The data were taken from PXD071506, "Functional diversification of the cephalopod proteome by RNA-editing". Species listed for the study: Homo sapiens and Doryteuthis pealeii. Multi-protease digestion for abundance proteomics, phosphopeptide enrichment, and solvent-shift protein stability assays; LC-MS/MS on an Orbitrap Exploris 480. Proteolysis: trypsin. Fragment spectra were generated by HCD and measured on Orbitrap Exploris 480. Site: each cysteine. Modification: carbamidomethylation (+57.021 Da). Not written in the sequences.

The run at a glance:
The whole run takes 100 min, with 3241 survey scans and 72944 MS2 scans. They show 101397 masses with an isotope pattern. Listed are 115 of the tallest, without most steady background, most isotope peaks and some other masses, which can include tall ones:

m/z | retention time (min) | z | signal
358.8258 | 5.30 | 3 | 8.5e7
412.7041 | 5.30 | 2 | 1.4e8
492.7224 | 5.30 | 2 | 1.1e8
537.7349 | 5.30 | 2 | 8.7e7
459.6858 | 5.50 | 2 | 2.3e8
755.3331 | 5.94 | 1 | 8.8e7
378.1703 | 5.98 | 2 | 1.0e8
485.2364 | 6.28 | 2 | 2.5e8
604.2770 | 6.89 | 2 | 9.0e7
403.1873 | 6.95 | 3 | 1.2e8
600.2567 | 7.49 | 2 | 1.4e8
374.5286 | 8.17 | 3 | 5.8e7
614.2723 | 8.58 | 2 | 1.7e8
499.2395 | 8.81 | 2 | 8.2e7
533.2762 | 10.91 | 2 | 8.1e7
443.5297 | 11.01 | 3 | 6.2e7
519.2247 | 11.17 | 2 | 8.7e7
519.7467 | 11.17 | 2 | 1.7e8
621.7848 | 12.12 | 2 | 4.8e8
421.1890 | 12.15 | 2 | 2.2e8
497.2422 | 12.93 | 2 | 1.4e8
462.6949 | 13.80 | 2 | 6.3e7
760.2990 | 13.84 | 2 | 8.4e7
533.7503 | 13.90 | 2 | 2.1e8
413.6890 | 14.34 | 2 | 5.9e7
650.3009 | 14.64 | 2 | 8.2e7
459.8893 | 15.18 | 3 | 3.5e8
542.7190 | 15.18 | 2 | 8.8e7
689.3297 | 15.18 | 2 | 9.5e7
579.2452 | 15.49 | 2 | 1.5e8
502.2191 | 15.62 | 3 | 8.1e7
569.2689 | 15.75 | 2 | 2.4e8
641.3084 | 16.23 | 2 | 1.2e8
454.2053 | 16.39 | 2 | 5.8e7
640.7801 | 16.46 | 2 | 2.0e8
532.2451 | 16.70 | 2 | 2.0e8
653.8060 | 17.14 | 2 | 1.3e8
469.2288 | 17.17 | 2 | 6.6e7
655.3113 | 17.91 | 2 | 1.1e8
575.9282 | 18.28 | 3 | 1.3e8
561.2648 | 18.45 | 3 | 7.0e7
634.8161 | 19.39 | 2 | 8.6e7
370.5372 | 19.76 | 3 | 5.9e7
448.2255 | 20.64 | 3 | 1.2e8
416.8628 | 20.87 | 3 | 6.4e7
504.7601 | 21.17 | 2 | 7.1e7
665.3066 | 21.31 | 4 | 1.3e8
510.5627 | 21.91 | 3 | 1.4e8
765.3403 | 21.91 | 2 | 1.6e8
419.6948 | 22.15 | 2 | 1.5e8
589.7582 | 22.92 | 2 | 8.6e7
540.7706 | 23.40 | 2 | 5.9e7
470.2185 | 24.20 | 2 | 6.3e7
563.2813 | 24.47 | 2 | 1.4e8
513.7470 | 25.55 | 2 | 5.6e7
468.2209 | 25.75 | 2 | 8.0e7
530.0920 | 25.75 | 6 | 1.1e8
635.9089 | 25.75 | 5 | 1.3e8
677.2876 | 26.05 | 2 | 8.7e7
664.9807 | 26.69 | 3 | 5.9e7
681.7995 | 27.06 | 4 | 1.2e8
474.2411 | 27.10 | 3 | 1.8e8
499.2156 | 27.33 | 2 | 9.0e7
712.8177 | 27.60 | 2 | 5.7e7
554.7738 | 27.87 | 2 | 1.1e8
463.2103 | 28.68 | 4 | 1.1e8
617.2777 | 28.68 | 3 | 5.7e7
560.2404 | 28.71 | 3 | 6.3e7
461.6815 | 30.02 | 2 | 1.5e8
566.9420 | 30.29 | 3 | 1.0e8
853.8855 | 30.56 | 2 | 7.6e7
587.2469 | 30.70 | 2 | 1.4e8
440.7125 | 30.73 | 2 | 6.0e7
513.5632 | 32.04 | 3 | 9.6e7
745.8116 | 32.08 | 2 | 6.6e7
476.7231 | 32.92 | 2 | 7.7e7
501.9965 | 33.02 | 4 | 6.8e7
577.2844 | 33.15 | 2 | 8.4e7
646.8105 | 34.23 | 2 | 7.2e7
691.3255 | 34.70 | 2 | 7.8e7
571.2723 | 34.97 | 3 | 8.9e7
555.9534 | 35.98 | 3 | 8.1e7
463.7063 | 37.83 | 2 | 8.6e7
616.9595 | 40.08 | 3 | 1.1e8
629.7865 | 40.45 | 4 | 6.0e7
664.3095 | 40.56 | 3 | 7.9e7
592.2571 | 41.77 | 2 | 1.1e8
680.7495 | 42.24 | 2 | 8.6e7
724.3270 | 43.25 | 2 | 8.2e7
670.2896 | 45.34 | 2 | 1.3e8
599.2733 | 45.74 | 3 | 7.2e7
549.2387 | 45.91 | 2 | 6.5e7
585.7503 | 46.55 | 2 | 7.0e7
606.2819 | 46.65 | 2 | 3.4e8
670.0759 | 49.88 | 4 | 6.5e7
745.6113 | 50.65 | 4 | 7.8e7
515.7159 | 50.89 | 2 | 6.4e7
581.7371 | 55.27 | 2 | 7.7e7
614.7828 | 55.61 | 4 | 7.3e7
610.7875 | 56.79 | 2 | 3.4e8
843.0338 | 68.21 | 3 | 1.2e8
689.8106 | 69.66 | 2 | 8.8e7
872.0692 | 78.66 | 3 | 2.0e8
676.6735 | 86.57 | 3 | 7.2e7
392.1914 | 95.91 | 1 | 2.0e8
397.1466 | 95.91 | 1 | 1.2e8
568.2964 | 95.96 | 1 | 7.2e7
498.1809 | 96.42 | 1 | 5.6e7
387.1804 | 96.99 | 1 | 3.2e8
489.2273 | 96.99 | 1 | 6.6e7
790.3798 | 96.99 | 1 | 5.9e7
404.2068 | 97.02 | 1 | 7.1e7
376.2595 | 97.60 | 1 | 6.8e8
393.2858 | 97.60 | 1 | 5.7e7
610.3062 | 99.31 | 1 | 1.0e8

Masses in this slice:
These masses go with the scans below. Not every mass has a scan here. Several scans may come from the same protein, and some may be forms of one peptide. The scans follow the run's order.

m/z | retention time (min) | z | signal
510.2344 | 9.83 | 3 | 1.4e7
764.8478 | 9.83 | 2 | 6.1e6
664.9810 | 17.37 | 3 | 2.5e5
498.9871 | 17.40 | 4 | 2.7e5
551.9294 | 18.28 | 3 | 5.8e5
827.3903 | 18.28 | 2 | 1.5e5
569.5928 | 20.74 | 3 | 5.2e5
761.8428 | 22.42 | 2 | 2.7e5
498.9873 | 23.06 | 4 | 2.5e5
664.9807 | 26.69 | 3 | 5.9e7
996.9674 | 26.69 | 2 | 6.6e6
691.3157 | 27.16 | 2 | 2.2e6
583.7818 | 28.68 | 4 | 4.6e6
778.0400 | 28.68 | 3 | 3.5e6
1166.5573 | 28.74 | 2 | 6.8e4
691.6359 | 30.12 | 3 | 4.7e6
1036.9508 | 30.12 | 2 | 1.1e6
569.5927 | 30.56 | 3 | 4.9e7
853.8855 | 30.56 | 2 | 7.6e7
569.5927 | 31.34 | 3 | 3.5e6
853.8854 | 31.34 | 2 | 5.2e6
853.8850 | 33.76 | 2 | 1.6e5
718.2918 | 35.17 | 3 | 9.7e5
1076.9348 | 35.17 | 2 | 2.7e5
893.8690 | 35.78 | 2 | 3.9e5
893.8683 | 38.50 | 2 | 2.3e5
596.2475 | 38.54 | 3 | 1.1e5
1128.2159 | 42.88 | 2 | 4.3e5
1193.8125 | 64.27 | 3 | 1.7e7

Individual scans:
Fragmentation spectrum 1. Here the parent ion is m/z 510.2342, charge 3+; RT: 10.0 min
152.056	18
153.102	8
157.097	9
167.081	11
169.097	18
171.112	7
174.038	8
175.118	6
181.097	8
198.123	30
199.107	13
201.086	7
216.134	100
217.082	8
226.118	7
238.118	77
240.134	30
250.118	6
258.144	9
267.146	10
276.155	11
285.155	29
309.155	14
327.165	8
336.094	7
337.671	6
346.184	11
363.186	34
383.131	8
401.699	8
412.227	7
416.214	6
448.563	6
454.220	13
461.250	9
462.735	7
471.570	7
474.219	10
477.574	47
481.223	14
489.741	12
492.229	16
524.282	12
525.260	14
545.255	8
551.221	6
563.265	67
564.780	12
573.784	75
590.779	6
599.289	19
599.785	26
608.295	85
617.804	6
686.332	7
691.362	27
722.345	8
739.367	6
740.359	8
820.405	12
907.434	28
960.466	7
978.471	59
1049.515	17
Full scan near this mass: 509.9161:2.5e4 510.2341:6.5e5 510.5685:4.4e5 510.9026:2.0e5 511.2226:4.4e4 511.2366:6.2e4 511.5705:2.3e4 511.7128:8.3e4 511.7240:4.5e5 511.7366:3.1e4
Proposed peptide: SKS(ph)PAASEKAESEK - very high
Source protein: Neurofilament protein (NF220, Q25388, Doryteuthis pealeii)
Interpreted peaks:
169.097	internal PA
198.123	b2-H2O
199.107	b2-NH3
201.086	internal AE
216.134	b2
217.082	internal SE
240.134	internal PAA
258.144	y2-H2O
276.155	y2
285.155	b3-H3PO4
327.165	internal PAAS
336.094	internal S(ph)PA
337.671	y6-NH3 2+
346.184	y6 2+
363.186	y3
383.131	b3
401.699	y7-H2O 2+
416.214	internal ASEK
454.220	y8 2+
474.219	y4-H2O
477.574	precursor-H3PO4 3+
481.223	y9-NH3 2+
489.741	y9 2+
492.229	y4
524.282	b6-H3PO4
525.260	y10 2+
545.255	y5-H2O
551.221	b5
563.265	y5
564.780	y11-H2O 2+
573.784	y11 2+
608.295	y12-H3PO4 2+
691.362	y6
740.359	b8-H3PO4
820.405	y7
907.434	y8
960.466	y9-H2O
978.471	y9
1049.515	y10

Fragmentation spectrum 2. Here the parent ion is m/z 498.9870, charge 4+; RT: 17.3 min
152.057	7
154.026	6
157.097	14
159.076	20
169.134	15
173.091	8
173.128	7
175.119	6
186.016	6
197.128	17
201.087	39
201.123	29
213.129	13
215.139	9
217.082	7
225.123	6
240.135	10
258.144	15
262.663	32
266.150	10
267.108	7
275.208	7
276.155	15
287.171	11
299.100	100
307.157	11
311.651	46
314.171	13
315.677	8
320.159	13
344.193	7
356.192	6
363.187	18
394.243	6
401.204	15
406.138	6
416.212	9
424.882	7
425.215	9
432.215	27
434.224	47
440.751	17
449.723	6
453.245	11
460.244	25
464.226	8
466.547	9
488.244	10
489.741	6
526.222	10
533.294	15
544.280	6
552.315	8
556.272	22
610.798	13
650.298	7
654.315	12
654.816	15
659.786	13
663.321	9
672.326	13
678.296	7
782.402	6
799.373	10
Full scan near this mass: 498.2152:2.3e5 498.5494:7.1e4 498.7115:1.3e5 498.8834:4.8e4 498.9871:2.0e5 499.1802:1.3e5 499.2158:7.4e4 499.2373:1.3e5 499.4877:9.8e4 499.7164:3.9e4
Proposed peptide: SAKS(ph)PVTSEHATSPVASEK - high / SAKSPVTSEHATS(ph)PVASEK - very low
The site of the modification is ambiguous.
Source protein: Neurofilament protein (NF220, Q25388, Doryteuthis pealeii)
Interpreted peaks for the first candidate:
159.076	b2
173.091	y3-H2O 2+
258.144	y2-H2O
267.108	b5-H2O 2+
276.155	y2
287.171	b3
315.677	y6 2+
356.192	b4-H3PO4
363.187	y3
401.204	y8-NH3 2+
416.212	y4-H2O
434.224	y4
453.245	b5-H3PO4
533.294	y5
552.315	b6-H3PO4
663.321	y13-H2O 2+
672.326	y13 2+

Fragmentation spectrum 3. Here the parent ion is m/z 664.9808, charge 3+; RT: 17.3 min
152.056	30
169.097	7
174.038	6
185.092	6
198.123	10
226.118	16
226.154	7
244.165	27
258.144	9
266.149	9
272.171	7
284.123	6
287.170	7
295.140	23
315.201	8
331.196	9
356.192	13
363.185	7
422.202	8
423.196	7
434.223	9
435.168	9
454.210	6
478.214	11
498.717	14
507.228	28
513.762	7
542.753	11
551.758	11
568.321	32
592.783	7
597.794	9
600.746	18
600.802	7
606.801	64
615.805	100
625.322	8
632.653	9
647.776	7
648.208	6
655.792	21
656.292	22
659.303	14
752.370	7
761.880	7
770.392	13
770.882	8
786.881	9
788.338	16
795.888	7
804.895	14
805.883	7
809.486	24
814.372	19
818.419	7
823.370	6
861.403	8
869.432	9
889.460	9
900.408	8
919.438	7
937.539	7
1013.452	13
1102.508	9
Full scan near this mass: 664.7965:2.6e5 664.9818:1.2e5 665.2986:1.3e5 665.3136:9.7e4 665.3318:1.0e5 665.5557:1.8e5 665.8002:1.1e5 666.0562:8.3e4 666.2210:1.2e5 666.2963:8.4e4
The same neutral mass as scan 2, in a different charge state and at about the same time. Recurring here: that scan's b3, y3 and y4.
Proposed peptide: SAKS(ph)PVTSEHATSPVASEK - high
Source protein: Neurofilament protein (NF220, Q25388, Doryteuthis pealeii)
Interpreted peaks:
258.144	y2-H2O
287.170	b3
356.192	b4-H3PO4
363.185	y3
434.223	y4
513.762	y10 2+
659.303	precursor-NH3 3+
804.895	y16-H3PO4 2+
818.419	y8
869.432	b9-H3PO4
889.460	y9

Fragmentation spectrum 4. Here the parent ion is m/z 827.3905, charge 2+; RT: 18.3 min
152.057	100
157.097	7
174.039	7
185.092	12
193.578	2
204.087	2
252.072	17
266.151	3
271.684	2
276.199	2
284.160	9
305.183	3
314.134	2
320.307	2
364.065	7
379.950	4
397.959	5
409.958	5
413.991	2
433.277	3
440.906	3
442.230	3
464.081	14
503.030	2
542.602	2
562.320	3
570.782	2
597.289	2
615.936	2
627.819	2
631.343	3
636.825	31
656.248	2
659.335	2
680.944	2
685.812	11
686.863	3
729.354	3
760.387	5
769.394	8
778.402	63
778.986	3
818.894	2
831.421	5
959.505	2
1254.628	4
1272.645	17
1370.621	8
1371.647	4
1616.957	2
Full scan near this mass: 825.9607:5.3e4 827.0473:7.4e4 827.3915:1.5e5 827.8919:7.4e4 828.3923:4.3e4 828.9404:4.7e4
Proposed peptide: SPVPSEKAES(ph)EKSAK - very high
Source protein: Neurofilament protein (NF220, Q25388, Doryteuthis pealeii)
Interpreted peaks:
157.097	a2
185.092	b2
266.151	b3-H2O
284.160	b3
305.183	y3
314.134	internal PSE
433.277	y4
442.230	internal PSEK
562.320	y5
597.289	b6
631.343	y6-H3PO4
636.825	y12-H3PO4 2+
685.812	y12 2+
760.387	y7-H3PO4
778.402	precursor-H3PO4 2+
831.421	y8-H3PO4
1272.645	y12-H3PO4
1370.621	y12

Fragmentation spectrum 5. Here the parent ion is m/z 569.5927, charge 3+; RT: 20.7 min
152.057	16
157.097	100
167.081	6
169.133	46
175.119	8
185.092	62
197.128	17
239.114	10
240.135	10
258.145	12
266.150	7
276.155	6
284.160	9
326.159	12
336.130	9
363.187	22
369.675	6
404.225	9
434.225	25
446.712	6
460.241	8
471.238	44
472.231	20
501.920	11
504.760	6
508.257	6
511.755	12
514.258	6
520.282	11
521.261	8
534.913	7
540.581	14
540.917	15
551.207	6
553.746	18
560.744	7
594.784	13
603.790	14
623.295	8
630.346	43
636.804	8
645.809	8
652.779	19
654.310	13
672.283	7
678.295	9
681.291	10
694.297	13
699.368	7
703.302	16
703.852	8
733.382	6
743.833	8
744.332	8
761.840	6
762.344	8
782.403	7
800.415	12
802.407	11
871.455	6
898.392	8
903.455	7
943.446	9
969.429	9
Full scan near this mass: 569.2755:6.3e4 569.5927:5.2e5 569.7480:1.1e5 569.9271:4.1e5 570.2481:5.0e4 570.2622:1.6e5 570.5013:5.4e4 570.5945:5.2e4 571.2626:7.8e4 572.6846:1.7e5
Compared with scan 2, the neutral mass is about 286.16 Da lighter. Shared peaks include that scan's y2, y3 and y4.
Proposed peptide: SPVTSEHATS(ph)PVASEK - high / SPVTSEHAT(ph)SPVASEK - very low
The site of the modification is ambiguous.
Source protein: Neurofilament protein (NF220, Q25388, Doryteuthis pealeii)
Interpreted peaks for the first candidate:
157.097	a2
167.081	b2-H2O
169.133	internal PV-CO
185.092	b2
197.128	internal PV
258.145	y2-H2O
266.150	b3-H2O
276.155	y2
284.160	b3
363.187	y3
369.675	b7 2+
434.225	y4
446.712	b9-H2O 2+
504.760	y10-H3PO4 2+
540.581	y15 3+
540.917	y15 3+ isotope
553.746	y10 2+
630.346	y6
652.779	y12-H2O 2+
699.368	y7-H3PO4
703.302	y13-H2O 2+
761.840	y14 2+
762.344	y14 2+ isotope
800.415	y8-H3PO4
871.455	y9-H3PO4
898.392	y8
969.429	y9

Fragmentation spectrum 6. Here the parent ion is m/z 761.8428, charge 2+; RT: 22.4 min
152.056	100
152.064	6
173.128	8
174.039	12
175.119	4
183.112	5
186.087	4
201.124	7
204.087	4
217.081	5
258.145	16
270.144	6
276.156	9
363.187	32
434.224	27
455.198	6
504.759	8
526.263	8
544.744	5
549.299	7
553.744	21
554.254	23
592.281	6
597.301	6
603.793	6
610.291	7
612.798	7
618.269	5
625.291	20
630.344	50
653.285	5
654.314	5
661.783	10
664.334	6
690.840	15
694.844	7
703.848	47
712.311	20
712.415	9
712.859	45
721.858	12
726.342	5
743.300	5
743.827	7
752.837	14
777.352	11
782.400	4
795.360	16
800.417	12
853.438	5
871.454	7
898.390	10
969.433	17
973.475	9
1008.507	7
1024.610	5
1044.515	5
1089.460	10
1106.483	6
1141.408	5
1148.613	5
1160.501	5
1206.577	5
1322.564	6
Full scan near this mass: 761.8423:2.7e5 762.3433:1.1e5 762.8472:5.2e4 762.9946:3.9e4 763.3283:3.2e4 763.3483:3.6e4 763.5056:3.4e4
Against scan 5, the neutral mass is about 184.09 Da lighter. Recurring here: scan 5's y2, y3, y4, y6, y8, y9 and y10 2+.
Proposed peptide: VTSEHATS(ph)PVASEK - very high
Source protein: Neurofilament protein (NF220, Q25388, Doryteuthis pealeii)
Interpreted peaks:
173.128	a2
183.112	b2-H2O
201.124	b2
217.081	internal SE
258.145	y2-H2O
270.144	b3-H2O
276.156	y2
363.187	y3
434.224	y4
504.759	y10-H3PO4 2+
526.263	a5
544.744	y10-H2O 2+
553.744	y10 2+
554.254	b5
597.301	a6
612.798	y12-H3PO4 2+
618.269	y11 2+
625.291	b6
630.344	y6
661.783	y12 2+
712.311	y13 2+
712.859	precursor-H3PO4 2+
726.342	b7
752.837	precursor-H2O 2+
795.360	b8-H3PO4
800.417	y8-H3PO4
871.454	y9-H3PO4
898.390	y8
969.433	y9
1008.507	y10-H3PO4
1089.460	b10
1106.483	y10
1160.501	b11
1322.564	y12

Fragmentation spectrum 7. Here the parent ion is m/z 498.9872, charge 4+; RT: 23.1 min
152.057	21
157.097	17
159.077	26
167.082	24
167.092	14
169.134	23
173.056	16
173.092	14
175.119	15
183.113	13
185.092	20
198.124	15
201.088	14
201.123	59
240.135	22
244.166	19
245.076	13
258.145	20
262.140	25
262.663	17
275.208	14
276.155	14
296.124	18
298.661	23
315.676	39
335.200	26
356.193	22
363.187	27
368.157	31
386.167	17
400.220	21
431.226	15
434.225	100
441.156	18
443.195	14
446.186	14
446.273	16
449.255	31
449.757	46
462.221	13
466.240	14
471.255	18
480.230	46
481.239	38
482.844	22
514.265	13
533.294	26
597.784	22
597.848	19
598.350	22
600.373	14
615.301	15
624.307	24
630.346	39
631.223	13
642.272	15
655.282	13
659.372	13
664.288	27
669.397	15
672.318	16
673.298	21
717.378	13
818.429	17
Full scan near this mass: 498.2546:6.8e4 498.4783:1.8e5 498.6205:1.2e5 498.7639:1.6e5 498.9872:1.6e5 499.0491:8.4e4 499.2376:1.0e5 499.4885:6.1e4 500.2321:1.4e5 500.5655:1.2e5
The same precursor as scan 2, but 6 min later. Shared peaks include that scan's b2, y2, y3, y4, y5 and y6 2+.
Proposed peptide: SAKS(ph)PVTSEHATSPVASEK - moderate / SAKSPVTS(ph)EHATSPVASEK - very low / SAKSPVT(ph)SEHATSPVASEK - very low
The site of the modification is ambiguous.
Source protein: Neurofilament protein (NF220, Q25388, Doryteuthis pealeii)
Interpreted peaks for the first candidate:
159.077	b2
173.092	y3-H2O 2+
258.145	y2-H2O
276.155	y2
315.676	y6 2+
356.193	b4-H3PO4
363.187	y3
434.225	y4
533.294	y5
630.346	y6
673.298	b13-H2O 2+
717.378	y7
818.429	y8

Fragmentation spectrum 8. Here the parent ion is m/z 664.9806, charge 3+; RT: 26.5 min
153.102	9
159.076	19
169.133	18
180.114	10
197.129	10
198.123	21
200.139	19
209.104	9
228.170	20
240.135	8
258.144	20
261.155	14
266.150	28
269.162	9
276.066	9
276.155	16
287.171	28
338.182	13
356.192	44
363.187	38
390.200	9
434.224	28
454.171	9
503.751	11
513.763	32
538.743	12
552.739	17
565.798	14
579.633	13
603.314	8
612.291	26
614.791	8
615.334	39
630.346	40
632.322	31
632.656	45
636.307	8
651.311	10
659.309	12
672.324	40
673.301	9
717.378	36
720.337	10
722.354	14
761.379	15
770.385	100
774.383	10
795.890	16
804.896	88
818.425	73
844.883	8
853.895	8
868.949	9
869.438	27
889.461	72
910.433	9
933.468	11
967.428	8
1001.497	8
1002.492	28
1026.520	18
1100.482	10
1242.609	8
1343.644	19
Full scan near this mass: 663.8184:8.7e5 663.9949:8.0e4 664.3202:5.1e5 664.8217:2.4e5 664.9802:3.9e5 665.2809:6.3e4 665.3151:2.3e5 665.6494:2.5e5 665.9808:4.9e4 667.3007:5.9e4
Same precursor as scan 3, but 9 min later. The peaks in common include scan 3's b3, y3, y4, y8, y9 and y10 2+.
Proposed peptide: SAKS(ph)PVTSEHATSPVASEK - very high
Source protein: Neurofilament protein (NF220, Q25388, Doryteuthis pealeii)
Interpreted peaks:
159.076	b2
169.133	internal PV-CO
197.129	internal PV
200.139	internal AK
209.104	y4-NH3 2+
258.144	y2-H2O
269.162	b3-H2O
276.155	y2
287.171	b3
356.192	b4-H3PO4
363.187	y3
434.224	y4
454.171	b4
503.751	b10-H3PO4 2+
513.763	y10 2+
552.739	b10 2+
612.291	y17 3+
630.346	y6
632.322	precursor-H3PO4 3+
632.656	precursor-H3PO4 3+ isotope
651.311	internal PVTSEH
659.309	precursor-NH3 3+
672.324	y13 2+
717.378	y7
761.379	y15-H2O 2+
770.385	y15 2+
804.896	y16-H3PO4 2+
818.425	y8
844.883	y16-H2O 2+
868.949	y17-H3PO4 2+
869.438	b9-H3PO4
889.461	y9
1026.520	y10
1343.644	y13

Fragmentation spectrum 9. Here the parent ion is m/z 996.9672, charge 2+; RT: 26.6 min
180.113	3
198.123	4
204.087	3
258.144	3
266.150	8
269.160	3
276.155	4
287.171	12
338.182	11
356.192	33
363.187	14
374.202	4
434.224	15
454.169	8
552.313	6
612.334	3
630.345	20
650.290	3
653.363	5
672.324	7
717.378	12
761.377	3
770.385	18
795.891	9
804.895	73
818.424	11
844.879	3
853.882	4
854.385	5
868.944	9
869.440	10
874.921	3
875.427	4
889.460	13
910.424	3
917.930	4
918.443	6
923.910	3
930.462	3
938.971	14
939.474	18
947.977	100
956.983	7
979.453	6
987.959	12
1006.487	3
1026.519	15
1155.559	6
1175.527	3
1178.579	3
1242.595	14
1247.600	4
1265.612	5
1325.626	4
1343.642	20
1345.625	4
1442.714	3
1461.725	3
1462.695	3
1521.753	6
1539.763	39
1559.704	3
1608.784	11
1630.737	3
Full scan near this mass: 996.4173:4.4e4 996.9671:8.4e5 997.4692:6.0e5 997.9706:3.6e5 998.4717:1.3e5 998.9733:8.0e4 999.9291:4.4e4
Same neutral mass as scan 8, in a different charge state and at about the same time. The peaks in common include scan 8's y6, y7, y8, y9, y10, y13, y13 2+ and y15 2+.
Proposed peptide: SAKS(ph)PVTSEHATSPVASEK - very high
Source protein: Neurofilament protein (NF220, Q25388, Doryteuthis pealeii)
Interpreted peaks:
258.144	y2-H2O
269.160	b3-H2O
276.155	y2
287.171	b3
356.192	b4-H3PO4
363.187	y3
434.224	y4
454.169	b4
552.313	b6-H3PO4
612.334	y6-H2O
630.345	y6
650.290	b6
653.363	b7-H3PO4
672.324	y13 2+
717.378	y7
761.377	y15-H2O 2+
770.385	y15 2+
804.895	y16-H3PO4 2+
818.424	y8
844.879	y16-H2O 2+
853.882	y16 2+
854.385	y16 2+ isotope
868.944	y17-H3PO4 2+
869.440	b9-H3PO4
874.921	b18-H3PO4 2+
875.427	b18-H3PO4 2+ isotope
889.460	y9
917.930	y17 2+
923.910	b18 2+
947.977	precursor-H3PO4 2+
987.959	precursor-H2O 2+
1006.487	b10-H3PO4
1026.519	y10
1155.559	y11
1178.579	b12-H3PO4
1242.595	y12
1265.612	b13-H3PO4
1325.626	y13-H2O
1343.642	y13
1442.714	y14
1461.725	b15-H3PO4
1521.753	y15-H2O
1539.763	y15
1559.704	b15
1608.784	y16-H3PO4
1630.737	b16

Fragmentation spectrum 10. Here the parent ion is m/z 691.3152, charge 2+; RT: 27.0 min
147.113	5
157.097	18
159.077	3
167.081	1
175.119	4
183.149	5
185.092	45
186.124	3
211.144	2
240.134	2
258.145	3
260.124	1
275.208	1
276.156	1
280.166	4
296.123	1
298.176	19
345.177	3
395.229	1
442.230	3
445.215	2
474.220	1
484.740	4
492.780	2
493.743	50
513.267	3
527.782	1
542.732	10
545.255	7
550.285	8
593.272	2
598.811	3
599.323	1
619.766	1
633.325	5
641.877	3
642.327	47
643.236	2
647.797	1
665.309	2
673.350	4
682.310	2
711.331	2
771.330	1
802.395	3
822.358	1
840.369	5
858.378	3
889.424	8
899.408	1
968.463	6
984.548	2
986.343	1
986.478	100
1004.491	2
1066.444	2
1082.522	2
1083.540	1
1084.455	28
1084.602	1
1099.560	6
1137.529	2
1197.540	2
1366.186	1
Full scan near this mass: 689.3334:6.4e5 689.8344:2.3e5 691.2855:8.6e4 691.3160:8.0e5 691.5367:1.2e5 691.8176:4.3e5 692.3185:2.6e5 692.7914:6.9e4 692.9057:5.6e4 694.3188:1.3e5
Proposed peptide: SPIPSEKAES(ph)EK - very high
Source protein: Neurofilament protein (NF220, Q25388, Doryteuthis pealeii)
Interpreted peaks:
147.113	y1
157.097	a2
167.081	b2-H2O
183.149	internal PI-CO
185.092	b2
211.144	internal PI
258.145	y2-H2O
276.156	y2
280.166	b3-H2O
298.176	b3
345.177	y3-H3PO4
395.229	b4
442.230	internal PSEK
445.215	y8-H3PO4 2+
474.220	y4-H3PO4
493.743	y9-H3PO4 2+
513.267	internal PSEKA
542.732	y9 2+
545.255	y5-H3PO4
550.285	y10-H3PO4 2+
598.811	y11-H3PO4 2+
642.327	precursor-H3PO4 2+
643.236	y5
647.797	y11 2+
673.350	y6-H3PO4
682.310	precursor-H2O 2+
771.330	y6
802.395	y7-H3PO4
889.424	y8-H3PO4
986.478	y9-H3PO4
1066.444	y9-H2O
1084.455	y9
1099.560	y10-H3PO4
1197.540	y10

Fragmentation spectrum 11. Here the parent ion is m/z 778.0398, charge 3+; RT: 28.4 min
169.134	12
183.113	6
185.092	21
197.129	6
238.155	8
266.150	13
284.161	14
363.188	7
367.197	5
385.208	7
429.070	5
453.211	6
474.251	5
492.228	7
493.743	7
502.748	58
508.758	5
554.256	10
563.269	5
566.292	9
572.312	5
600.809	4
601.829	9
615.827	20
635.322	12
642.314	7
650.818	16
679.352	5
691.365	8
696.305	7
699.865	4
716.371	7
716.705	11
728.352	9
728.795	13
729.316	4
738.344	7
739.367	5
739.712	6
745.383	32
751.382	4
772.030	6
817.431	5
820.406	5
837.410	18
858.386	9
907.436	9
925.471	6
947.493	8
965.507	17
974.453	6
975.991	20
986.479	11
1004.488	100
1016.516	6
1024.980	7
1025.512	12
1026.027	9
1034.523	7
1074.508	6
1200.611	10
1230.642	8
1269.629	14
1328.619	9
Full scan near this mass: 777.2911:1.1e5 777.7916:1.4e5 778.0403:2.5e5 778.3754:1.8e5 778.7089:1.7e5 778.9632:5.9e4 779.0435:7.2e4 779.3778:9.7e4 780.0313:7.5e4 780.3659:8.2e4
Proposed peptide: SPVTSEHVKS(ph)PVPSEKAESEK - very high
Source protein: Neurofilament protein (NF220, Q25388, Doryteuthis pealeii)
Interpreted peaks:
169.134	internal PV-CO
185.092	b2
197.129	internal PV
266.150	b3-H2O
284.161	b3
363.188	y3
367.197	b4-H2O
385.208	b4
453.211	internal SEHV
474.251	b9-H2O 2+
492.228	y4
493.743	y9-H2O 2+
502.748	y9 2+
563.269	y5
566.292	b11-H3PO4 2+
600.809	y11 2+
615.827	b12-H3PO4 2+
635.322	y12-H3PO4 2+
642.314	internal PSEKAE
691.365	y6
738.344	b7
745.383	precursor-H3PO4 3+
772.030	precursor-H2O 3+
817.431	y15-H3PO4 2+
820.406	y7
837.410	b8
907.436	y8
925.471	y17-H3PO4 2+
947.493	b9-H2O
965.507	b9
974.453	y17 2+
975.991	y18-H3PO4 2+
986.479	y9-H2O
1004.488	y9
1024.980	y18 2+
1034.523	b10-H3PO4
1074.508	y19 2+
1200.611	y11
1230.642	b12-H3PO4
1269.629	y12-H3PO4
1328.619	b12

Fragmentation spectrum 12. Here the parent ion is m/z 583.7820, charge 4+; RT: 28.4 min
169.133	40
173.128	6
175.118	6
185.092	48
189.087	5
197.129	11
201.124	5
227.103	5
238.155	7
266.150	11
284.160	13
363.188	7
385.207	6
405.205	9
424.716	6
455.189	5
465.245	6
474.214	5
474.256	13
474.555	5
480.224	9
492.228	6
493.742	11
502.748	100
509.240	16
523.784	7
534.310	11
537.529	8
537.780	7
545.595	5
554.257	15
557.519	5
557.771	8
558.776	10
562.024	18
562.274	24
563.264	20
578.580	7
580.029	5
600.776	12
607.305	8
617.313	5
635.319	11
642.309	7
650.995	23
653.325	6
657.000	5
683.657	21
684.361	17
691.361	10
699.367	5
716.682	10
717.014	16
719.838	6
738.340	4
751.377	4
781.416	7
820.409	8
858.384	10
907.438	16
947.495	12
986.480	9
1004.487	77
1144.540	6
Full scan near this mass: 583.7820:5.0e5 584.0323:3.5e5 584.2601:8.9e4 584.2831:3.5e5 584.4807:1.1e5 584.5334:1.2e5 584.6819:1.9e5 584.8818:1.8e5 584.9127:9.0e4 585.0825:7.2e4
Same neutral mass as scan 11, in a different charge state and at about the same time. The peaks in common include scan 11's y3, y4, y5, y6, y7, y8, y9 and y9 2+.
Proposed peptide: SPVTSEHVKS(ph)PVPSEKAESEK - very high
Source protein: Neurofilament protein (NF220, Q25388, Doryteuthis pealeii)
Interpreted peaks:
169.133	internal PV-CO
173.128	internal VT-CO
185.092	b2
189.087	internal TS
197.129	internal PV
201.124	internal VT
266.150	b3-H2O
284.160	b3
363.188	y3
385.207	b4
455.189	internal TSEH
474.214	y4-H2O
474.256	b9-H2O 2+
492.228	y4
493.742	y9-H2O 2+
502.748	y9 2+
562.024	y20 4+
562.274	y20 4+ isotope
563.264	y5
635.319	y12-H3PO4 2+
642.309	internal PSEKAE
683.657	y18 3+
691.361	y6
699.367	y13-H3PO4 2+
716.682	y19 3+
717.014	y19 3+ isotope
738.340	b7
820.409	y7
907.438	y8
947.495	b9-H2O
986.480	y9-H2O
1004.487	y9

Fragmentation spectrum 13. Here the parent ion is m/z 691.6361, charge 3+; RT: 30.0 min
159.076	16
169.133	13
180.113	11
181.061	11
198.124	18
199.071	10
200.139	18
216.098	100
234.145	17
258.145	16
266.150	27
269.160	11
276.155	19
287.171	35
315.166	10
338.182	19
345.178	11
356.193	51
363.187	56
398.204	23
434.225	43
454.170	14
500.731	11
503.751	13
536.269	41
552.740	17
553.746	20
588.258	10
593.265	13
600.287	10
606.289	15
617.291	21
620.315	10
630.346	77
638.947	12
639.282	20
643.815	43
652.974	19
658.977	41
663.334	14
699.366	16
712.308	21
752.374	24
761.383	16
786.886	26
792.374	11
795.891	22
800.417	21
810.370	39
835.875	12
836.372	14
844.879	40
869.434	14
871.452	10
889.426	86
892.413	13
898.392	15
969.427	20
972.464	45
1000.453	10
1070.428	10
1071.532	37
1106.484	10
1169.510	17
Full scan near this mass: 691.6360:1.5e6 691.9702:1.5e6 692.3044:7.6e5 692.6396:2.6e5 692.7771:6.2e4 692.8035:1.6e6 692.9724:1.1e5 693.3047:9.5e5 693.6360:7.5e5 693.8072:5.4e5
Against scan 3, this peptide measures about 79.97 Da heavier. Recurring here: that scan's b3, y3 and y4. Moved by the same mass, divided by the ion's charge: scan 3's y8 to 898.392, y9 to 969.427, y10 2+ to 553.746.
Proposed peptide: SAKS(ph)PVTSEHATS(ph)PVASEK - very high
Source protein: Neurofilament protein (NF220, Q25388, Doryteuthis pealeii)
Interpreted peaks:
159.076	b2
200.139	internal AK
258.145	y2-H2O
269.160	b3-H2O
276.155	y2
287.171	b3
345.178	y3-H2O
356.193	b4-H3PO4
363.187	y3
434.225	y4
454.170	b4
503.751	b10-H3PO4 2+
552.740	b10 2+
553.746	y10 2+
588.258	b11 2+
630.346	y6
638.947	y17 3+
639.282	y17 3+ isotope
658.977	precursor-H3PO4 3+
699.366	y7-H3PO4
712.308	y13 2+
761.383	y15-H3PO4 2+
800.417	y8-H3PO4
810.370	y15 2+
844.879	y16-H3PO4 2+
869.434	b9-H3PO4
871.452	y9-H3PO4
898.392	y8
969.427	y9
1106.484	y10

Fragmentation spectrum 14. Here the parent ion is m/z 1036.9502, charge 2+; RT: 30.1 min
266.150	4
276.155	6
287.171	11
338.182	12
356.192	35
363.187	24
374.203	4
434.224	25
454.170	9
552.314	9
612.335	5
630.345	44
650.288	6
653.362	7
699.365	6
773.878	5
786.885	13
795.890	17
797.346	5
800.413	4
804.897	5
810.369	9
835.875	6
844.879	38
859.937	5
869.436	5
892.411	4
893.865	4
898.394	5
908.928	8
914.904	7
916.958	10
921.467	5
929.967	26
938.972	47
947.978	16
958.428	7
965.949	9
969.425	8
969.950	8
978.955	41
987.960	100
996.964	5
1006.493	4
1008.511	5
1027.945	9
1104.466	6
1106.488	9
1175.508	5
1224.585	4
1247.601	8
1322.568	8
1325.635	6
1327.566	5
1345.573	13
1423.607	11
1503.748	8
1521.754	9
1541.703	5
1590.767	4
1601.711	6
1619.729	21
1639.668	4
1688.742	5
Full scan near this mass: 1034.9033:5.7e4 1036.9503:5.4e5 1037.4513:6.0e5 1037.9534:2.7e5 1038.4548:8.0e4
The same neutral mass as scan 13, at another charge and at about the same time. The peaks in common include scan 13's y2, y3, y4, y6, y8, y9, y10 and y15 2+.
Proposed peptide: SAKS(ph)PVTSEHATS(ph)PVASEK - very high
Source protein: Neurofilament protein (NF220, Q25388, Doryteuthis pealeii)
Interpreted peaks:
276.155	y2
287.171	b3
356.192	b4-H3PO4
363.187	y3
434.224	y4
454.170	b4
552.314	b6-H3PO4
612.335	y6-H2O
630.345	y6
650.288	b6
653.362	b7-H3PO4
699.365	y7-H3PO4
797.346	y7
800.413	y8-H3PO4
810.369	y15 2+
844.879	y16-H3PO4 2+
869.436	b9-H3PO4
893.865	y16 2+
898.394	y8
908.928	y17-H3PO4 2+
914.904	b18-H3PO4 2+
969.425	y9
987.960	precursor-H3PO4 2+
1006.493	b10-H3PO4
1008.511	y10-H3PO4
1027.945	precursor-H2O 2+
1104.466	b10
1106.488	y10
1175.508	b11
1224.585	y12-H3PO4
1322.568	y12
1325.635	y13-H3PO4
1345.573	b13-H3PO4
1423.607	y13
1521.754	y15-H3PO4
1541.703	b15-H3PO4
1601.711	y15-H2O
1619.729	y15
1639.668	b15
1688.742	y16-H3PO4

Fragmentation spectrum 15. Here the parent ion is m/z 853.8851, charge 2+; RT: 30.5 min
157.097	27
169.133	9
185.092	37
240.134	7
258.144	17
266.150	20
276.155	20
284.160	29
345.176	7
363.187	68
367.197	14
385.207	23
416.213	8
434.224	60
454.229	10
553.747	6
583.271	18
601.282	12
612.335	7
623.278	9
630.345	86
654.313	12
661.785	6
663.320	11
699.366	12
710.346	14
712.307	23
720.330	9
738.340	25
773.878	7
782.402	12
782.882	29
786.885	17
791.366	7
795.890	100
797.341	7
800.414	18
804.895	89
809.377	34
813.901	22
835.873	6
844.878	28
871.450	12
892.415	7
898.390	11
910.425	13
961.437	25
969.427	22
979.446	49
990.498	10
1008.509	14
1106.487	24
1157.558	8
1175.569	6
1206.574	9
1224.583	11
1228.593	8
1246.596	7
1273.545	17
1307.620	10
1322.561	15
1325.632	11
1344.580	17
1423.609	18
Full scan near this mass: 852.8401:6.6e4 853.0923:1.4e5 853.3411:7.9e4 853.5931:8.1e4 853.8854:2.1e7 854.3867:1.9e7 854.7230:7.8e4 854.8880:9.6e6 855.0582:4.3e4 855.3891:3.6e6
Same neutral mass as scan 5, at another charge, but 10 min later. Recurring here: that scan's b3, y2, y3, y4, y6, y8, y9 and y10 2+.
Proposed peptide: SPVTSEHATS(ph)PVASEK - very high
Source protein: Neurofilament protein (NF220, Q25388, Doryteuthis pealeii)
Interpreted peaks:
157.097	a2
185.092	b2
258.144	y2-H2O
266.150	b3-H2O
276.155	y2
284.160	b3
345.176	y3-H2O
363.187	y3
367.197	b4-H2O
385.207	b4
416.213	y4-H2O
434.224	y4
454.229	b5-H2O
553.747	y10 2+
583.271	b6-H2O
601.282	b6
612.335	y6-H2O
630.345	y6
661.785	y12 2+
663.320	y13-H3PO4 2+
699.366	y7-H3PO4
710.346	a7
712.307	y13 2+
720.330	b7-H2O
738.340	b7
791.366	b8-H2O
797.341	y7
800.414	y8-H3PO4
804.895	precursor-H3PO4 2+
809.377	b8
844.878	precursor-H2O 2+
871.450	y9-H3PO4
892.415	b9-H2O
898.390	y8
910.425	b9
969.427	y9
979.446	b10-H3PO4
1008.509	y10-H3PO4
1106.487	y10
1175.569	b12-H3PO4
1224.583	y12-H3PO4
1246.596	b13-H3PO4
1273.545	b12
1322.561	y12
1325.632	y13-H3PO4
1344.580	b13
1423.609	y13

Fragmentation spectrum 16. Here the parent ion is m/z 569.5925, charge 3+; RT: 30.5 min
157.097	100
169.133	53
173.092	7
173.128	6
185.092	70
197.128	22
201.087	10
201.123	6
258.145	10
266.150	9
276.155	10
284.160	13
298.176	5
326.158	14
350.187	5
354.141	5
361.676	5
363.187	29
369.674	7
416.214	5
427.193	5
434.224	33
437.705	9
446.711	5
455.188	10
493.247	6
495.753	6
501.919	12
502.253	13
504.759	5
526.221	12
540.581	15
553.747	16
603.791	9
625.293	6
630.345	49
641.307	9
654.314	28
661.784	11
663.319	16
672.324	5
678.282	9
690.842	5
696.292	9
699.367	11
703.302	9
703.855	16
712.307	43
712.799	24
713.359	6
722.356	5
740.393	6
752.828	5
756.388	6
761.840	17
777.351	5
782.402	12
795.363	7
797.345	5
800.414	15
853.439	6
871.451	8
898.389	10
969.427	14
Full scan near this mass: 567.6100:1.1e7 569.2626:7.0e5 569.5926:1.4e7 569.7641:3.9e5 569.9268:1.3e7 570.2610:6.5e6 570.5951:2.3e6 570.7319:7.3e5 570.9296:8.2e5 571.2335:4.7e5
Same neutral mass as scan 15, in a different charge state and at about the same time. Recurring here: scan 15's y4, y6, y7, y8, y9, y10 2+, y12 2+ and y13 2+.
Proposed peptide: SPVTSEHATS(ph)PVASEK - very high
Source protein: Neurofilament protein (NF220, Q25388, Doryteuthis pealeii)
Interpreted peaks:
157.097	a2
169.133	internal PV-CO
173.092	y3-H2O 2+
173.128	internal VT-CO
185.092	b2
197.128	internal PV
201.123	internal VT
258.145	y2-H2O
266.150	b3-H2O
276.155	y2
284.160	b3
298.176	internal PVT
350.187	y7-H3PO4 2+
354.141	internal SEH
363.187	y3
369.674	b7 2+
416.214	y4-H2O
434.224	y4
446.711	b9-H2O 2+
455.188	internal TSEH
504.759	y10-H3PO4 2+
540.581	y15 3+
553.747	y10 2+
630.345	y6
661.784	y12 2+
663.319	y13-H3PO4 2+
699.367	y7-H3PO4
703.302	y13-H2O 2+
712.307	y13 2+
761.840	y14 2+
797.345	y7
800.414	y8-H3PO4
871.451	y9-H3PO4
898.389	y8
969.427	y9

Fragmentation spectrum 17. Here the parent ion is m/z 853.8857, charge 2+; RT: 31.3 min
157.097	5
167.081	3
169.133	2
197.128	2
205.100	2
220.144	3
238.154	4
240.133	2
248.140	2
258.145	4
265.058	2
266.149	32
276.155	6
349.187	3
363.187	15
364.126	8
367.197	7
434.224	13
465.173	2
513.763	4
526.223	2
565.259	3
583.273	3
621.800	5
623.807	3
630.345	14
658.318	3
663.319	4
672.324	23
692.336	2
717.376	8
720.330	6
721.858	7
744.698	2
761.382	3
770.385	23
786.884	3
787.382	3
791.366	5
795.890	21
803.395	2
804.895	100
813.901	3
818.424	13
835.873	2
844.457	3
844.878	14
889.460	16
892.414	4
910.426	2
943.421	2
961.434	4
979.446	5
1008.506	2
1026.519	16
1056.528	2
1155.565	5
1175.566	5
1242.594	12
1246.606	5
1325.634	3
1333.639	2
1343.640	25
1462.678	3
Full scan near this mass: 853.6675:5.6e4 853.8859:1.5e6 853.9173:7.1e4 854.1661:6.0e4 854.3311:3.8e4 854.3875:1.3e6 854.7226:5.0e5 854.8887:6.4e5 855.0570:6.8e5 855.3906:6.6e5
Same neutral mass as scan 5, at another charge, but 11 min later. A modification may sit on another residue here, which would move the fragments between the two sites. The peaks in common include scan 5's y2, y3, y4 and y6.
Proposed peptide: S(ph)PVTSEHATSPVASEK - very high
Source protein: Neurofilament protein (NF220, Q25388, Doryteuthis pealeii)
Interpreted peaks:
167.081	b2-H3PO4
169.133	internal PV-CO
197.128	internal PV
258.145	y2-H2O
265.058	b2
266.149	b3-H3PO4
276.155	y2
363.187	y3
364.126	b3
367.197	b4-H3PO4
434.224	y4
465.173	b4
513.763	y10 2+
583.273	b6-H3PO4
621.800	y12 2+
623.807	b13-H3PO4 2+
630.345	y6
663.319	y13-H2O 2+
672.324	y13 2+
717.376	y7
720.330	b7-H3PO4
721.858	y14 2+
761.382	y15-H2O 2+
770.385	y15 2+
791.366	b8-H3PO4
804.895	precursor-H3PO4 2+
818.424	y8
844.878	precursor-H2O 2+
889.460	y9
892.414	b9-H3PO4
979.446	b10-H3PO4
1008.506	y10-H2O
1026.519	y10
1155.565	y11
1175.566	b12-H3PO4
1242.594	y12
1246.606	b13-H3PO4
1325.634	y13-H2O
1333.639	b14-H3PO4
1343.640	y13
1462.678	b15-H3PO4

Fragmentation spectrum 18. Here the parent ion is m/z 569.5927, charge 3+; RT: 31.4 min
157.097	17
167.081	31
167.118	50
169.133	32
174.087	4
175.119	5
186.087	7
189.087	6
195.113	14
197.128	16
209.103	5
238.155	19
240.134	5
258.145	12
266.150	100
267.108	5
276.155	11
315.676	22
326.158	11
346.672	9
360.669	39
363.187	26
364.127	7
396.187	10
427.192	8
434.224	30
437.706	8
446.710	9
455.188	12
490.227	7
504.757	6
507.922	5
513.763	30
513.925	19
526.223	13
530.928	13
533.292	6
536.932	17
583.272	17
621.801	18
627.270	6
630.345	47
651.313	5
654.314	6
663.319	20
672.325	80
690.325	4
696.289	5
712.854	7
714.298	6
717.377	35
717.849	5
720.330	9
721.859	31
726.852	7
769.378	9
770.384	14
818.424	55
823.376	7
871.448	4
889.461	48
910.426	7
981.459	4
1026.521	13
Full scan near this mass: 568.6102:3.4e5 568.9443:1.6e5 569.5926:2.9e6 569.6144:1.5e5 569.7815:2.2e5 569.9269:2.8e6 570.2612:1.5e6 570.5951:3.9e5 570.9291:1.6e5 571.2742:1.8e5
The same precursor as scan 5, but 11 min later. A modification may sit on another residue here, which would move the fragments between the two sites. The peaks in common include scan 5's y2, y3, y4 and y6.
Proposed peptide: S(ph)PVTSEHATSPVASEK - very high
Source protein: Neurofilament protein (NF220, Q25388, Doryteuthis pealeii)
Interpreted peaks:
167.081	b2-H3PO4
169.133	internal PV-CO
189.087	internal TS
197.128	internal PV
209.103	y4-NH3 2+
258.145	y2-H2O
266.150	b3-H3PO4
267.108	internal EH
276.155	y2
315.676	y6 2+
360.669	b7-H3PO4 2+
363.187	y3
364.127	b3
396.187	b8-H3PO4 2+
434.224	y4
446.710	b9-H3PO4 2+
455.188	internal TSEH
490.227	b10-H3PO4 2+
504.757	y10-H2O 2+
513.763	y10 2+
513.925	y15 3+
533.292	y5
536.932	precursor-H3PO4 3+
583.272	b6-H3PO4
621.801	y12 2+
630.345	y6
651.313	internal PVTSEH
663.319	y13-H2O 2+
672.325	y13 2+
712.854	y14-H2O 2+
717.377	y7
720.330	b7-H3PO4
721.859	y14 2+
770.384	y15 2+
818.424	y8
871.448	y9-H2O
889.461	y9
1026.521	y10

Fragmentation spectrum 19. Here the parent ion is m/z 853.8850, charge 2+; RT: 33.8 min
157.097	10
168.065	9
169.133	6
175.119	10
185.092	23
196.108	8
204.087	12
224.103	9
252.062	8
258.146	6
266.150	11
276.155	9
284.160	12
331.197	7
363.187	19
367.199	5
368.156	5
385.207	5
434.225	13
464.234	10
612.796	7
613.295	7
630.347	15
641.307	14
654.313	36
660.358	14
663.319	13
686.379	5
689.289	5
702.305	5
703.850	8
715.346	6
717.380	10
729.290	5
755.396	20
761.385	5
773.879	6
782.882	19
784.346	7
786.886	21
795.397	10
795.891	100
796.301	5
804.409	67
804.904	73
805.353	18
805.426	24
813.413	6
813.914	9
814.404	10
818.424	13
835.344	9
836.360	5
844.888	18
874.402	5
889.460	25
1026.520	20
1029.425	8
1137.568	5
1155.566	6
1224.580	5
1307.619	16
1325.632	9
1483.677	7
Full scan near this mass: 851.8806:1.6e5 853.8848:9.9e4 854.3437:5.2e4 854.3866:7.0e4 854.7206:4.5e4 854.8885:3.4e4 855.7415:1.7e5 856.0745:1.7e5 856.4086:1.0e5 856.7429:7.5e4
The same precursor as scan 15, but 3 min later. A modification may sit on another residue here, which would move the fragments between the two sites. Recurring here: that scan's b2, b3, b4, y2, y3, y4 and y6.
Proposed peptide: SPVTS(ph)EHATSPVASEK - very high
Source protein: Neurofilament protein (NF220, Q25388, Doryteuthis pealeii)
Interpreted peaks:
157.097	a2
185.092	b2
258.146	y2-H2O
266.150	b3-H2O
276.155	y2
284.160	b3
363.187	y3
367.199	b4-H2O
385.207	b4
434.225	y4
612.796	y12-H3PO4 2+
613.295	y12-H3PO4 2+ isotope
630.347	y6
663.319	y13-H3PO4 2+
717.380	y7
761.385	y15-H3PO4 2+
818.424	y8
889.460	y9
1026.520	y10
1155.566	y11
1224.580	y12-H3PO4
1325.632	y13-H3PO4

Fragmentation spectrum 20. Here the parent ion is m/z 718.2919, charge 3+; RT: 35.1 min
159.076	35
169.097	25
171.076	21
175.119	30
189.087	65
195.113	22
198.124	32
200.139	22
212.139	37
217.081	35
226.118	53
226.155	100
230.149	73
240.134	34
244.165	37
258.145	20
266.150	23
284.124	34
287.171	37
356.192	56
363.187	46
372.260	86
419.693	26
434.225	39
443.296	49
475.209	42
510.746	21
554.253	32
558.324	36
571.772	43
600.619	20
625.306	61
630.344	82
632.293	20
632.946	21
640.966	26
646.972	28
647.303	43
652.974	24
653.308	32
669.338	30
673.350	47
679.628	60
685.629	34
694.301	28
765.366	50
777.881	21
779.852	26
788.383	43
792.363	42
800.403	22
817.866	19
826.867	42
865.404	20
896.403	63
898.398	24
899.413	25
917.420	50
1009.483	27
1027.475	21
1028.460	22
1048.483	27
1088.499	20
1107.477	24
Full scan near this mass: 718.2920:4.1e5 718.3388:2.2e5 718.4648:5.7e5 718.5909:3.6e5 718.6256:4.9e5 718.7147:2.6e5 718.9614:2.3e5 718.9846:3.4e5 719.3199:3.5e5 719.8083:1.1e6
Proposed peptide: SAKS(ph)PVTS(ph)EHATS(ph)PVASEK - very low / SAKS(ph)PVTS(ph)EHAT(ph)SPVASEK - very low / SAKS(ph)PVT(ph)SEHATS(ph)PVASEK - very low / SAKS(ph)PVT(ph)SEHAT(ph)SPVASEK - very low
The site of the modification is ambiguous.
Source protein: Neurofilament protein (NF220, Q25388, Doryteuthis pealeii), if the peptide is right
Interpreted peaks for the first candidate:
159.076	b2
258.145	y2-H2O
287.171	b3
356.192	b4-H3PO4
363.187	y3
434.225	y4
475.209	b9-H3PO4 2+
630.344	y6
685.629	precursor-H3PO4 3+
898.398	y8

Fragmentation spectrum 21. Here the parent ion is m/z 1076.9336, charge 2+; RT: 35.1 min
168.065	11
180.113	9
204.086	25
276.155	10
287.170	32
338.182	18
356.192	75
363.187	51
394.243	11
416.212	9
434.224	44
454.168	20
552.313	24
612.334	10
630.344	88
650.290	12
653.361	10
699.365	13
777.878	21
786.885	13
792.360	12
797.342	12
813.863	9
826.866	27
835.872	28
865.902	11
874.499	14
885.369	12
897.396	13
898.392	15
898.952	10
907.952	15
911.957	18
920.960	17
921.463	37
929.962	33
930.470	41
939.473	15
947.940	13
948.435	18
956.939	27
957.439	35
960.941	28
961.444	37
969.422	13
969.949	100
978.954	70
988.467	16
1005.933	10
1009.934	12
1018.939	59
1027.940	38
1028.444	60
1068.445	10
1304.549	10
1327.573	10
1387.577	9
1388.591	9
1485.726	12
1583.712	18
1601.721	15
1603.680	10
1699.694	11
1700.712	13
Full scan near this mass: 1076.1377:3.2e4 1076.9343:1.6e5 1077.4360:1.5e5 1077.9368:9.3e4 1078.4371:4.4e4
Against scan 13, this peptide measures about 79.97 Da heavier. Shared peaks include that scan's b3, b4, y2, y3, y4, y6, y8 and y9.
Proposed peptide: SAKS(ph)PVTS(ph)EHATS(ph)PVASEK - high
Source protein: Neurofilament protein (NF220, Q25388, Doryteuthis pealeii)
Interpreted peaks:
276.155	y2
287.170	b3
356.192	b4-H3PO4
363.187	y3
416.212	y4-H2O
434.224	y4
454.168	b4
552.313	b6-H3PO4
612.334	y6-H2O
630.344	y6
650.290	b6
653.361	b7-H3PO4
699.365	y7-H3PO4
797.342	y7
898.392	y8
969.422	y9
1027.940	precursor-H3PO4 2+
1028.444	precursor-H3PO4 2+ isotope
1304.549	y12-H3PO4
1601.721	y15-H3PO4
1699.694	y15

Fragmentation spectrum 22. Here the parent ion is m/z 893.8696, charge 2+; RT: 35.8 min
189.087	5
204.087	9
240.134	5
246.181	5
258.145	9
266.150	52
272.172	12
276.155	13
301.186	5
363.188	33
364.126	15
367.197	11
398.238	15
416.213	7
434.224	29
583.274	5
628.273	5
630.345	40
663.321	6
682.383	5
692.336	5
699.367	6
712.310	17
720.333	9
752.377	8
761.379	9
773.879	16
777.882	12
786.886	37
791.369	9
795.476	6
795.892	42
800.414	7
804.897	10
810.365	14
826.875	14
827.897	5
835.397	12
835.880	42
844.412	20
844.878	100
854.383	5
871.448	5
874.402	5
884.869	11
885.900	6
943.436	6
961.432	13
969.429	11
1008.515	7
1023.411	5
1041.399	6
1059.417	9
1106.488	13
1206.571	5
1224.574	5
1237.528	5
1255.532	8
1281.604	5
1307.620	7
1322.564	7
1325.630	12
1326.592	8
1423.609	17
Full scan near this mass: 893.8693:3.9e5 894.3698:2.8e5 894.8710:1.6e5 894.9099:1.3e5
Against scan 17, the neutral mass is about 79.97 Da heavier. Shared peaks include that scan's b3, y2, y3, y4 and y6. Moved by the same mass, divided by the ion's charge: that scan's y9 to 969.429, y10 to 1106.488, y12 to 1322.564, y13 to 1423.609, y13 2+ to 712.310.
Proposed peptide: S(ph)PVTSEHATS(ph)PVASEK - high
Source protein: Neurofilament protein (NF220, Q25388, Doryteuthis pealeii)
Interpreted peaks:
189.087	internal TS
258.145	y2-H2O
266.150	b3-H3PO4
276.155	y2
363.188	y3
364.126	b3
367.197	b4-H3PO4
416.213	y4-H2O
434.224	y4
583.274	b6-H3PO4
628.273	b12-H3PO4 2+
630.345	y6
663.321	y13-H3PO4 2+
699.367	y7-H3PO4
712.310	y13 2+
720.333	b7-H3PO4
761.379	y15-H3PO4 2+
791.369	b8-H3PO4
800.414	y8-H3PO4
810.365	y15 2+
844.878	precursor-H3PO4 2+
871.448	y9-H3PO4
884.869	precursor-H2O 2+
969.429	y9
1008.515	y10-H3PO4
1059.417	b10-H3PO4
1106.488	y10
1224.574	y12-H3PO4
1255.532	b12-H3PO4
1322.564	y12
1325.630	y13-H3PO4
1423.609	y13

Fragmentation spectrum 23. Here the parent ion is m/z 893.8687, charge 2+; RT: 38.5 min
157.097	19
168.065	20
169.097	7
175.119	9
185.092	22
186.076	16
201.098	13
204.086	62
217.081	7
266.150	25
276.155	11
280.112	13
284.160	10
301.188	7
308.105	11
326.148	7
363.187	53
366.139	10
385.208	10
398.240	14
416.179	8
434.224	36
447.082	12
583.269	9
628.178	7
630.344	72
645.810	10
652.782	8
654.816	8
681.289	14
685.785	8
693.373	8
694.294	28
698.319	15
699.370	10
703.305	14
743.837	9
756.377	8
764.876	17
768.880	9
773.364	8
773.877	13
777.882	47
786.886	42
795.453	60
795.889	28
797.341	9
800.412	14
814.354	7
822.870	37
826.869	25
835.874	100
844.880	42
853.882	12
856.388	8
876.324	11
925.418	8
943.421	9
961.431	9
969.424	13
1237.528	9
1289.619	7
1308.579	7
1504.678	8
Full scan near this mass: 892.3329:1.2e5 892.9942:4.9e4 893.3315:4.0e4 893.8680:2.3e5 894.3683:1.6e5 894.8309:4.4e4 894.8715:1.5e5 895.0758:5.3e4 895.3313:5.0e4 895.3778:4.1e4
Same precursor as scan 22, but 3 min later. A modification may sit on another residue here, which would move the fragments between the two sites. Recurring here: that scan's y2, y3, y4, y6 and y9.
Proposed peptide: SPVTS(ph)EHATS(ph)PVASEK - high
Source protein: Neurofilament protein (NF220, Q25388, Doryteuthis pealeii)
Interpreted peaks:
157.097	a2
185.092	b2
266.150	b3-H2O
276.155	y2
284.160	b3
363.187	y3
385.208	b4
434.224	y4
583.269	b6-H3PO4
630.344	y6
652.782	y12-H3PO4 2+
699.370	y7-H3PO4
703.305	y13-H3PO4 2+
797.341	y7
800.412	y8-H3PO4
844.880	precursor-H3PO4 2+
969.424	y9
1504.678	y14-H3PO4

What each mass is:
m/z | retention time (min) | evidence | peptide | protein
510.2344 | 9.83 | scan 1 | SKS(ph)PAASEKAESEK | NF220
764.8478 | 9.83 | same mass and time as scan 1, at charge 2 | SKS(ph)PAASEKAESEK | NF220
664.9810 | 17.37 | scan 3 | SAKS(ph)PVTSEHATSPVASEK | NF220
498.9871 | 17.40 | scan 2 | SAKS(ph)PVTSEHATSPVASEK (site uncertain) | NF220
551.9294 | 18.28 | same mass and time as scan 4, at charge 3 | SPVPSEKAES(ph)EKSAK | NF220
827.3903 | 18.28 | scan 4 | SPVPSEKAES(ph)EKSAK | NF220
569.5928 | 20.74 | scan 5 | SPVTSEHATS(ph)PVASEK (site uncertain) | NF220
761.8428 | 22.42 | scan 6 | VTSEHATS(ph)PVASEK | NF220
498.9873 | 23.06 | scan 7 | SAKS(ph)PVTSEHATSPVASEK (site uncertain) | NF220
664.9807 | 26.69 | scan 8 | SAKS(ph)PVTSEHATSPVASEK | NF220
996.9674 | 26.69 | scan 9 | SAKS(ph)PVTSEHATSPVASEK | NF220
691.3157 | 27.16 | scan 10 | SPIPSEKAES(ph)EK | NF220
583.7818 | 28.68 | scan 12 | SPVTSEHVKS(ph)PVPSEKAESEK | NF220
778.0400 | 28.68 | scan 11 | SPVTSEHVKS(ph)PVPSEKAESEK | NF220
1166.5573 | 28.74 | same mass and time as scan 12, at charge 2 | SPVTSEHVKS(ph)PVPSEKAESEK | NF220
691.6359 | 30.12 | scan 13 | SAKS(ph)PVTSEHATS(ph)PVASEK | NF220
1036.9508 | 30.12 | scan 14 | SAKS(ph)PVTSEHATS(ph)PVASEK | NF220
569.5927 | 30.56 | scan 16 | SPVTSEHATS(ph)PVASEK | NF220
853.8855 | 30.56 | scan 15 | SPVTSEHATS(ph)PVASEK | NF220
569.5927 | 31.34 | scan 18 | S(ph)PVTSEHATSPVASEK | NF220
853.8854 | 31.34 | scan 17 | S(ph)PVTSEHATSPVASEK | NF220
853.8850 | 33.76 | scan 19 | SPVTS(ph)EHATSPVASEK | NF220
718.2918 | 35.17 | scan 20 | SAKS(ph)PVTS(ph)EHATS(ph)PVASEK (only a guess) | NF220, if the peptide is right
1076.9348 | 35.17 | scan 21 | SAKS(ph)PVTS(ph)EHATS(ph)PVASEK | NF220
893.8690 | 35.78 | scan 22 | S(ph)PVTSEHATS(ph)PVASEK | NF220
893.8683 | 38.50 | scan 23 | SPVTS(ph)EHATS(ph)PVASEK | NF220
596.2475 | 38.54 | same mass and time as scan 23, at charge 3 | SPVTS(ph)EHATS(ph)PVASEK | NF220
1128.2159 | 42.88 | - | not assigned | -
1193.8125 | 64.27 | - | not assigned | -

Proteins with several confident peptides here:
- Scans 1, 2, 3, 4, 5, 6, 7, 8, 9, 10, 11, 12, 13, 14, 15, 16, 17, 18, 19, 21, 22 and 23: 7 peptides of Neurofilament protein (NF220, Q25388, Doryteuthis pealeii). These scans cover residues 1068-1091, 1101-1131 and 1137-1150 of its 1200 residues. Scan 20 may belong here too.